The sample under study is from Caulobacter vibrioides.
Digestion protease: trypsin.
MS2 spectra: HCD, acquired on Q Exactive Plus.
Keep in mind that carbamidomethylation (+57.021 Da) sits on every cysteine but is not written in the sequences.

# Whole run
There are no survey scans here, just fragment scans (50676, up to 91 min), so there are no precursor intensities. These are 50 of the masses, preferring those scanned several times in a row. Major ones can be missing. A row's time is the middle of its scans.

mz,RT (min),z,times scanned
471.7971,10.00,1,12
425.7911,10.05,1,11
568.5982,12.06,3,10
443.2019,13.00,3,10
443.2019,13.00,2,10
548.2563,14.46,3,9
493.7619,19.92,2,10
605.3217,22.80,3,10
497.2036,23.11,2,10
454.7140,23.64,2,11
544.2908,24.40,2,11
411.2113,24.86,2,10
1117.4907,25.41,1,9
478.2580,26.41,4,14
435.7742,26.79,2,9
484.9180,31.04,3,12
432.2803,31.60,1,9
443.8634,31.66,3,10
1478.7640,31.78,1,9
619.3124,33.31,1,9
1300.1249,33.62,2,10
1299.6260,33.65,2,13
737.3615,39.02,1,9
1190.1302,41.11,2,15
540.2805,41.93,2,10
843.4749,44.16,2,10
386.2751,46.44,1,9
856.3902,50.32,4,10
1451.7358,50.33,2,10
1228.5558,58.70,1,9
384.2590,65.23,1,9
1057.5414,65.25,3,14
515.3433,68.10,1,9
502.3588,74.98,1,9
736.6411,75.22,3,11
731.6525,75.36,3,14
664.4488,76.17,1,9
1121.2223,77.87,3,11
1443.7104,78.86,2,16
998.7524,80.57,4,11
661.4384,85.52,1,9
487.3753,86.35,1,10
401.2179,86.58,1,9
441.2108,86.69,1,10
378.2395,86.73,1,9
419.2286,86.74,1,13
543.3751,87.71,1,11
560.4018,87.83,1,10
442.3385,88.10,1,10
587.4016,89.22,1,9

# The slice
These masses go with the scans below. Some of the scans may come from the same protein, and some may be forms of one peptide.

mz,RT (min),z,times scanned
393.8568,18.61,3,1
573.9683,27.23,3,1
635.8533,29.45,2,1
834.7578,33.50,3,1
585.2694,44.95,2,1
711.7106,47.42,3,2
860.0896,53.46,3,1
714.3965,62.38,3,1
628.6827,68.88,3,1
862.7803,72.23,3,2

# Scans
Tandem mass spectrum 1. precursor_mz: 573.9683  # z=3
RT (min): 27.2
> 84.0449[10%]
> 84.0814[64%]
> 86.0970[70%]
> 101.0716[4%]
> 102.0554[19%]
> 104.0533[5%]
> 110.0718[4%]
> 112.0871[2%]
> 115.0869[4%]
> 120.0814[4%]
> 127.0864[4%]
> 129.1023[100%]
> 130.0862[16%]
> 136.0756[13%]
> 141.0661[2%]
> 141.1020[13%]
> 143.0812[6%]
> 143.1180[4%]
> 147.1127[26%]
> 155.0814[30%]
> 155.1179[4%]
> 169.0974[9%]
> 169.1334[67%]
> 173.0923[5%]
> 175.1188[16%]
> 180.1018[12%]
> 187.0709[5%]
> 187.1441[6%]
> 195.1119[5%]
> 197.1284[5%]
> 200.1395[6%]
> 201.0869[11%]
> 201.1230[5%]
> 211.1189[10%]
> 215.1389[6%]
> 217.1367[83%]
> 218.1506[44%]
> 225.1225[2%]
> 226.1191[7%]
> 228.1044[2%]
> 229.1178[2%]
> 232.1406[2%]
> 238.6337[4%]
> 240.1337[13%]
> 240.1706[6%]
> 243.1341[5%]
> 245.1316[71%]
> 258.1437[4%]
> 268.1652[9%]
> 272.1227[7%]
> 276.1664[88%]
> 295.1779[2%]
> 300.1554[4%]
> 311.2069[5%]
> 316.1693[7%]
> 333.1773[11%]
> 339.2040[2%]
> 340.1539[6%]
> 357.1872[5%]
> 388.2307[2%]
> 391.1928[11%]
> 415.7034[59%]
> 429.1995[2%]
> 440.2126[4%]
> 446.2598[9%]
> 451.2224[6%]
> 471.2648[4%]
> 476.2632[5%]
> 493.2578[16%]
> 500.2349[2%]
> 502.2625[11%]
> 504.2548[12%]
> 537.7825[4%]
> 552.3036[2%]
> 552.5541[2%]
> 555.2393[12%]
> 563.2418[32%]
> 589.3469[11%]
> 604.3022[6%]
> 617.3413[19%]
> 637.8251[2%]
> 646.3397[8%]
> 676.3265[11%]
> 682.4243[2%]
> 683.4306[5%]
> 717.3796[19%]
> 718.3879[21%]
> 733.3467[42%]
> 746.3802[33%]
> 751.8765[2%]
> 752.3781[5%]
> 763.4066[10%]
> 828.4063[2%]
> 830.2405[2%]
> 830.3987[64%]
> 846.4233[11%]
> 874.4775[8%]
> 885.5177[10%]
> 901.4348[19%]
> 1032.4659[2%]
Call: AREFLEKEAAELDAK
P(correct): 0.99
Source protein: Transcription termination/antitermination protein NusA (nusA, A0A0H3C3M7)
Annotated peaks: 147.11 (y1), 218.15 (y2), 333.18 (y3), 446.26 (y4), 646.34 (y6), 717.38 (y7), 846.42 (y8), 357.19 (b3), 504.25 (b4), 617.34 (b5), 746.38 (b6), 874.48 (b7), 502.26 (b8^2), 537.78 (b9^2), 637.83 (b11^2), 751.88 (b13^2), 129.10 (y1-H2O), 130.09 (y1-NH3), 200.14 (y2-H2O), 201.12 (y2-NH3), 828.41 (y8-H2O), 211.12 (b2-NH3), 493.26 (b8-H2O^2), 476.26 (a4), 589.35 (a5), 718.39 (a6), 272.12 (int EAA), 300.16 (int LDA), 429.20 (int AELD), 84.04 (imm(E-H2O)), 84.08 (imm(K-NH3)), 86.10 (imm(L/I)), 102.06 (imm(E)), 112.09 (imm(R-NH3)), 120.08 (imm(F))
Likely also present: LMAPGIGDDTR [z=2] - 175.12 (y1), 245.13 (b2), 276.17 (y2), 316.17 (b3), 391.19 (y3), 563.24 (y5), 676.33 (y6), 733.35 (y7), 830.40 (y8), 901.43 (y9)

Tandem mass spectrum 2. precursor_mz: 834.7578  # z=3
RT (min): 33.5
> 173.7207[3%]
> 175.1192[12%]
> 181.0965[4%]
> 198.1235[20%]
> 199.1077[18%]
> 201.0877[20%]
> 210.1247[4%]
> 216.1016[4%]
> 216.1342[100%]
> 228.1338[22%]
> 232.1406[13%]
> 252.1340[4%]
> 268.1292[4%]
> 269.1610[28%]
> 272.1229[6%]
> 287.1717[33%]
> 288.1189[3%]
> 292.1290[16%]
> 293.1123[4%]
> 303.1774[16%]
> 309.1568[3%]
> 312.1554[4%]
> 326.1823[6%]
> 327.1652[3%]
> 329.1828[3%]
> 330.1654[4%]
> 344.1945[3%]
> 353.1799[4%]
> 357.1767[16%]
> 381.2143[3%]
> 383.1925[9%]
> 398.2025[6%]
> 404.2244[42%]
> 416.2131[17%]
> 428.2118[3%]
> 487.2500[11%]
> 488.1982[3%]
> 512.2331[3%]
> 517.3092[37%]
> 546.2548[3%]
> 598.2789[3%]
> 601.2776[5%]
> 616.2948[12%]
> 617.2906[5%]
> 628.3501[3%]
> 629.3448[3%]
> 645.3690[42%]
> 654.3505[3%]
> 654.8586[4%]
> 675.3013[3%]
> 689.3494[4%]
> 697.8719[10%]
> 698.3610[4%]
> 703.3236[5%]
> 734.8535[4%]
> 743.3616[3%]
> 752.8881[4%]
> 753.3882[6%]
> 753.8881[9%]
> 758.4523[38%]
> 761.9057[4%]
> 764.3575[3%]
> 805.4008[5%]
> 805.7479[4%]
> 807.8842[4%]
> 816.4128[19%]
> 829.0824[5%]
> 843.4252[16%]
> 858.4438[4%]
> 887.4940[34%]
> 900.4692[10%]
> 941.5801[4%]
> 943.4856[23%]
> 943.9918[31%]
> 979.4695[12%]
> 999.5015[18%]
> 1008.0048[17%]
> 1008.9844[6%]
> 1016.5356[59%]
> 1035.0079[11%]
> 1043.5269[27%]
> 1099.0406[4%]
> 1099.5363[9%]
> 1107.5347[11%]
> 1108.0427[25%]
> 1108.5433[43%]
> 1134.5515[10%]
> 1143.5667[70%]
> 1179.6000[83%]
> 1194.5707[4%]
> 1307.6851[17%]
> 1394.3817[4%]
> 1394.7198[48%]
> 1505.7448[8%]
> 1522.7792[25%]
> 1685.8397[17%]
Call: no peptide assigned

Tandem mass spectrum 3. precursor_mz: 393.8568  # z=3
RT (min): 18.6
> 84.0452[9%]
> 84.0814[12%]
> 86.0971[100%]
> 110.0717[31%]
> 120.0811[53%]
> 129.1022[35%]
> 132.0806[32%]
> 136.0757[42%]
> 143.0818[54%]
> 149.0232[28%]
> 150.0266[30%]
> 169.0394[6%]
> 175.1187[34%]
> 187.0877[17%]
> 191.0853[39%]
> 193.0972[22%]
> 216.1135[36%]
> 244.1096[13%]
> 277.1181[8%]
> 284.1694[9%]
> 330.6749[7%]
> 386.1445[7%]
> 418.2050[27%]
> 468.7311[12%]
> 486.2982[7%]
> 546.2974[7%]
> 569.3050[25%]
Call: GWFENKGGER
P(correct): 0.99
Source protein: Transcription termination/antitermination protein NusA (nusA, A0A0H3C3M7)
Annotated peaks: 175.12 (y1), 418.21 (y4), 546.30 (y5), 330.67 (y6^2), 468.73 (y8^2), 244.11 (b2), 216.11 (a2), 84.05 (imm(E-H2O)), 84.08 (imm(K-NH3)), 120.08 (imm(F))

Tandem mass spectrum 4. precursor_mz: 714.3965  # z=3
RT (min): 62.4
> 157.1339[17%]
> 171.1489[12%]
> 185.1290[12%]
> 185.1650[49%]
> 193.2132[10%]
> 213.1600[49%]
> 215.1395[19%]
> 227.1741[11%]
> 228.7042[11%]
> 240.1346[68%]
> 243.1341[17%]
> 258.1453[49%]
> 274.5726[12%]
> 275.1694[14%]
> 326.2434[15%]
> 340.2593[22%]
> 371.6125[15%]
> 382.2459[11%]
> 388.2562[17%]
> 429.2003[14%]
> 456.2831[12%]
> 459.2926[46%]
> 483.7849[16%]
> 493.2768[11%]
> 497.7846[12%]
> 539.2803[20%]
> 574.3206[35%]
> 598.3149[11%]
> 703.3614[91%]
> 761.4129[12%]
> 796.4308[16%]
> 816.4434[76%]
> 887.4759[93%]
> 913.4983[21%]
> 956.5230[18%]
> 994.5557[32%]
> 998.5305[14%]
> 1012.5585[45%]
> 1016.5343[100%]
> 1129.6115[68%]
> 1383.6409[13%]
Call: EKGIEKEVVIEAIEDALQK
P(correct): 0.99
Source protein: Transcription termination/antitermination protein NusA (nusA, A0A0H3C3M7)
Annotated peaks: 275.17 (y2), 388.26 (y3), 459.29 (y4), 574.32 (y5), 703.36 (y6), 816.44 (y7), 887.48 (y8), 1016.53 (y9), 1129.61 (y10), 258.15 (b2), 913.50 (b8), 1012.56 (b9), 240.13 (b2-H2O), 539.28 (b5-H2O), 796.43 (b7-H2O), 994.56 (b9-H2O), 497.78 (b9-H2O^2), 157.13 (int AI-CO), 185.13 (int AI), 185.17 (int VI-CO), 213.16 (int VI), 215.14 (int IE-CO), 243.13 (int IE), 429.20 (int AIED), 456.28 (int KEVV)

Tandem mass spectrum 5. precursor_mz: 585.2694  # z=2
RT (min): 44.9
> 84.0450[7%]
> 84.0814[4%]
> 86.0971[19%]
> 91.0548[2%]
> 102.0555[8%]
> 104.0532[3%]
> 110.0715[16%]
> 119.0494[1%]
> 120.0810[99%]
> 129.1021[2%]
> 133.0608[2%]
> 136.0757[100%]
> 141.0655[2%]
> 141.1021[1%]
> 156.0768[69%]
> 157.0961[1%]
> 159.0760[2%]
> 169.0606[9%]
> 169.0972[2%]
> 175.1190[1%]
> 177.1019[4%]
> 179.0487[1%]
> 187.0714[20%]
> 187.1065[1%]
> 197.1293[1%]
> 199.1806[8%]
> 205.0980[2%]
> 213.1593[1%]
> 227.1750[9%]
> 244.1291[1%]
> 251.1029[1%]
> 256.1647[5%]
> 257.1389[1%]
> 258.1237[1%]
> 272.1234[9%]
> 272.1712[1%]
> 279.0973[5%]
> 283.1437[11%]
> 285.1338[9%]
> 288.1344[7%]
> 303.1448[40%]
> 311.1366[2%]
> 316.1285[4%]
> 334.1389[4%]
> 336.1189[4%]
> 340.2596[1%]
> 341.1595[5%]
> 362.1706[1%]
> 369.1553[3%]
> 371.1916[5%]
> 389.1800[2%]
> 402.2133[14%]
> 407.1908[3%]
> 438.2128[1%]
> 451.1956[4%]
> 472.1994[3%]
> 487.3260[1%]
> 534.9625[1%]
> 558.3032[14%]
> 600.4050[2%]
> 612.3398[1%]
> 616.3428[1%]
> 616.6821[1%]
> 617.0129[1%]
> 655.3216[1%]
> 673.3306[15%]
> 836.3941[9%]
Call: EGFYDGVVFH
P(correct): 0.99
Source protein: Peptidyl-prolyl cis-trans isomerase (CCNA_01655, A0A0H3C7Y1)
Annotated peaks: 156.08 (y1), 303.14 (y2), 402.21 (y3), 558.30 (y5), 673.33 (y6), 836.39 (y7), 187.07 (b2), 334.14 (b3), 285.13 (y2-H2O), 655.32 (y6-H2O), 169.06 (b2-H2O), 316.13 (b3-H2O), 102.06 (a1), 159.08 (a2), 129.10 (int GV-CO), 157.10 (int GV), 177.10 (int GF-CO), 205.10 (int GF), 251.10 (int YD-CO), 256.16 (int GVV), 272.12 (int DGV), 279.10 (int YD), 283.14 (int FY-CO), 311.14 (int FY), 336.12 (int YDG), 371.19 (int DGVV), 84.05 (imm(E-H2O)), 110.07 (imm(H)), 120.08 (imm(F)), 136.08 (imm(Y))

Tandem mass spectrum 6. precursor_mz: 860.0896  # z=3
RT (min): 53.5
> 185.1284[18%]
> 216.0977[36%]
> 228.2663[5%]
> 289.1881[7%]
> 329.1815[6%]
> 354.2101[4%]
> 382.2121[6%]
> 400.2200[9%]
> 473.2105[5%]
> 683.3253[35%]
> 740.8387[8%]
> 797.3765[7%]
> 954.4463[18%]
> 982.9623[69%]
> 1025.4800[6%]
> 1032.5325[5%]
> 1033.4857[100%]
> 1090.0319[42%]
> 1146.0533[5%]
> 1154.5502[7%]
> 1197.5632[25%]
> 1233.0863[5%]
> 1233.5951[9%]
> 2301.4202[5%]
Call: LASQLTGWQIDIMTESQESERR
P(correct): 0.90
Source protein: Transcription termination/antitermination protein NusA (nusA, A0A0H3C3M7)
Annotated peaks: 683.33 (y11^2), 740.84 (y12^2), 797.38 (y13^2), 954.45 (y15^2), 982.96 (y16^2), 1033.49 (y17^2), 1090.03 (y18^2), 1197.56 (y20^2), 1233.09 (y21^2), 185.13 (b2), 400.22 (b4), 382.21 (b4-H2O), 216.10 (int SQ), 329.18 (int SQL), 1233.60 (y21^2 isotope)

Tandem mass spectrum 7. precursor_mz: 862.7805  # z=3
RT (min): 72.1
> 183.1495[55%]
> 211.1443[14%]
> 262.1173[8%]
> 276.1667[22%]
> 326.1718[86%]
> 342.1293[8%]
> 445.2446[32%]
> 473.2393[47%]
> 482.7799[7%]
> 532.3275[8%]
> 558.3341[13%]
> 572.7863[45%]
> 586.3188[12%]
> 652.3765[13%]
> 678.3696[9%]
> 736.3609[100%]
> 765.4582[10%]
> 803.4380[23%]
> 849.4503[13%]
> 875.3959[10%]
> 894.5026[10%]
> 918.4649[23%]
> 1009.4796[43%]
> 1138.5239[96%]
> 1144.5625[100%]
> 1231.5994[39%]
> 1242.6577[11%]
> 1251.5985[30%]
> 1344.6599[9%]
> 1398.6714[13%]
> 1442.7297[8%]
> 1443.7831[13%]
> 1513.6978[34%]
Call: VREPGILESFNLSPEDAEALIMR
P(correct): 0.90
Source protein: Transcription termination/antitermination protein NusA (nusA, A0A0H3C3M7)
Annotated peaks: 532.33 (y4), 803.44 (y7), 918.46 (y8), 1144.56 (y10), 572.79 (y10^2), 1231.60 (y11), 652.38 (b6), 765.46 (b7), 894.50 (b8), 1242.66 (b11), 678.37 (b12^2), 342.13 (int PED)

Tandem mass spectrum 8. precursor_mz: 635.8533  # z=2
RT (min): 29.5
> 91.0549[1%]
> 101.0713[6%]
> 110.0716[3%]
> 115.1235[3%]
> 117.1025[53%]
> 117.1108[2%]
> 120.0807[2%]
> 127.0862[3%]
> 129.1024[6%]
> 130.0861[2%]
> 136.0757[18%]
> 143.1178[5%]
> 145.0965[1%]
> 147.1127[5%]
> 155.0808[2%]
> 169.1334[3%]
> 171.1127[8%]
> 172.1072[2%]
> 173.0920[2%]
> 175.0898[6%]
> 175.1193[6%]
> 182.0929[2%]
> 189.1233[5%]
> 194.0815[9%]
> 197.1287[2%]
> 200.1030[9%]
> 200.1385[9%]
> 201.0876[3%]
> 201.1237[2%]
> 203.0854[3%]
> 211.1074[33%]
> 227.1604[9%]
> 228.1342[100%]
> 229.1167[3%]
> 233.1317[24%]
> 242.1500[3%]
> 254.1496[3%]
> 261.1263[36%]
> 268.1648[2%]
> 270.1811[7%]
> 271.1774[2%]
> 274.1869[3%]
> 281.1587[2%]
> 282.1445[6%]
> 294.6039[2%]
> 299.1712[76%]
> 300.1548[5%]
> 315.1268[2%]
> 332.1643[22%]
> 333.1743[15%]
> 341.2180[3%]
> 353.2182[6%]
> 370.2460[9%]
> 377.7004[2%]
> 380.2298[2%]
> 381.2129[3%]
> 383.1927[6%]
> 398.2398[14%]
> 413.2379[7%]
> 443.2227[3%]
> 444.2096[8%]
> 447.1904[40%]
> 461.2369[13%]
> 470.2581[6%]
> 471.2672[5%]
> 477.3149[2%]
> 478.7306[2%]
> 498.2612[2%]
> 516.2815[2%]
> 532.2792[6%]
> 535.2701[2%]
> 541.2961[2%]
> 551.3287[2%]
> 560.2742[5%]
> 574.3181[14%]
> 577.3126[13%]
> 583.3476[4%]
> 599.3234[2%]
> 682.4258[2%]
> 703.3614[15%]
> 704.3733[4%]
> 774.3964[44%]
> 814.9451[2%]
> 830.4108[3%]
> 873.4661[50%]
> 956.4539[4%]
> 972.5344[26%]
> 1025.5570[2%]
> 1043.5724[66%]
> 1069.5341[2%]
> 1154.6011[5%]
Call: VQAVVAELQGEK
P(correct): 0.99
Source protein: Transcription termination/antitermination protein NusA (nusA, A0A0H3C3M7)
Annotated peaks: 147.11 (y1), 333.17 (y3), 461.24 (y4), 574.32 (y5), 703.36 (y6), 774.40 (y7), 873.47 (y8), 972.53 (y9), 1043.57 (y10), 228.13 (b2), 299.17 (b3), 398.24 (b4), 129.10 (y1-H2O), 130.09 (y1-NH3), 443.22 (y4-H2O), 444.21 (y4-NH3), 1025.56 (y10-H2O), 1154.60 (y11-NH3), 577.31 (y11-H2O^2), 211.11 (b2-NH3), 281.16 (b3-H2O), 282.14 (b3-NH3), 380.23 (b4-H2O), 381.21 (b4-NH3), 200.14 (a2), 271.18 (a3), 370.25 (a4), 143.12 (int AV-CO), 171.11 (int AV), 172.11 (int QA-CO), 173.09 (int AE-CO), 200.10 (int QA), 201.09 (int AE), 242.15 (int LQ), 270.18 (int AVV), 300.15 (int VAE), 315.13 (int QGE), 341.22 (int AVVA), 413.24 (int VAEL), 101.07 (imm(Q))

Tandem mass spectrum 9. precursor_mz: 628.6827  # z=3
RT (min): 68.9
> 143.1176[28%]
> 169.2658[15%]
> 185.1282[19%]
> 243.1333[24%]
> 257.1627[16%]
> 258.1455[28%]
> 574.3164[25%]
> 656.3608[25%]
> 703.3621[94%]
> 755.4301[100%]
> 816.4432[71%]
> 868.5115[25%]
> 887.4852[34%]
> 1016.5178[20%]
Relative to scan 4, the neutral mass is about 257.14 Da lighter. The peaks in common include that scan's y5, y6, y7, y8 and y9. Shifted by that mass: that scan's b8 to 656.36 (b6 here), b9 to 755.43 (b7 here).
Call: GIEKEVVIEAIEDALQK
P(correct): 0.90
Source protein: Transcription termination/antitermination protein NusA (nusA, A0A0H3C3M7)
Annotated peaks: 574.32 (y5), 703.36 (y6), 816.44 (y7), 887.49 (y8), 1016.52 (y9), 656.36 (b6), 755.43 (b7), 868.51 (b8), 257.16 (y2-H2O), 258.15 (y2-NH3), 143.12 (a2), 185.13 (int AI), 243.13 (int IE)

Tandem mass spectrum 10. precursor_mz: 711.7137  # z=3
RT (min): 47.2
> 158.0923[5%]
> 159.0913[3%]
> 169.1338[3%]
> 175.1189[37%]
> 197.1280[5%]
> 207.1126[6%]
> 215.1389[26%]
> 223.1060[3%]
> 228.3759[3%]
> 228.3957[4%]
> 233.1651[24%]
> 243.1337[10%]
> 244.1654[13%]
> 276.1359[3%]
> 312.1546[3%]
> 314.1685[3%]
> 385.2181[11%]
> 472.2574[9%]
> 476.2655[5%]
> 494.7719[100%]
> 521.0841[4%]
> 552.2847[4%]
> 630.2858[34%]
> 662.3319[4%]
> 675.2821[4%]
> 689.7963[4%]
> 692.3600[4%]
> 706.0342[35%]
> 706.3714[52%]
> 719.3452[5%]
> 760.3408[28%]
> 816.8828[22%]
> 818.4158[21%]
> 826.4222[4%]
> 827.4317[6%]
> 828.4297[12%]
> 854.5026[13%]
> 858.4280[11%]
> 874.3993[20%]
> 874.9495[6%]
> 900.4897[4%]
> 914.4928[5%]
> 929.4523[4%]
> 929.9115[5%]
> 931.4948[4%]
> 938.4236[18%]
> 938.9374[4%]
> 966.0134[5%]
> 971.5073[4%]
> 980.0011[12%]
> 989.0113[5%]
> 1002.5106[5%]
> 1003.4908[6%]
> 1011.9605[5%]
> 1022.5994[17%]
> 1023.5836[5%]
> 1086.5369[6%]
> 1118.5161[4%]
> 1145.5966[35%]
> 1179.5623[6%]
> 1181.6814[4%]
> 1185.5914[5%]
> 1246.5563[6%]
Call: RVEYGNVIVDLGRGEGIMR
P(correct): 0.99
Source protein: Transcription termination/antitermination protein NusA (nusA, A0A0H3C3M7)
Annotated peaks: 175.12 (y1), 476.27 (y4), 662.33 (y6), 494.77 (y9^2), 552.28 (y10^2), 874.95 (y16^2), 989.01 (y18^2), 385.22 (b3), 719.35 (b6), 818.42 (b7), 931.49 (b8), 1145.60 (b10), 914.49 (b17^2), 980.00 (b18^2), 158.09 (y1-NH3), 858.43 (y8-NH3), 971.51 (y9-NH3), 1086.54 (y10-NH3), 1185.59 (y11-NH3), 706.03 (prec-NH3^3), 706.37 (prec-NH3^3 isotope)

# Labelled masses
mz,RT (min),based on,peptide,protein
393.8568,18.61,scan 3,GWFENKGGER,nusA
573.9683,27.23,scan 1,AREFLEKEAAELDAK,nusA
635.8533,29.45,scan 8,VQAVVAELQGEK,nusA
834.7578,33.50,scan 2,unassigned,-
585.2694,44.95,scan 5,EGFYDGVVFH,Peptidyl-prolyl cis-trans isomerase (A0A0H3C7Y1)
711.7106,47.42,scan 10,RVEYGNVIVDLGRGEGIMR,nusA
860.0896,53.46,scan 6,LASQLTGWQIDIMTESQESERR,nusA
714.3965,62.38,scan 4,EKGIEKEVVIEAIEDALQK,nusA
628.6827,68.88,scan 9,GIEKEVVIEAIEDALQK,nusA
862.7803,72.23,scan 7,VREPGILESFNLSPEDAEALIMR,nusA

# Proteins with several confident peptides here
- Scans 1, 3, 4, 6, 7, 8, 9 and 10: 8 peptides of Transcription termination/antitermination protein NusA (nusA, A0A0H3C3M7). These scans cover residues 22-40, 154-172, 268-279, 336-357, 419-433 and 478-510 of its 548 residues.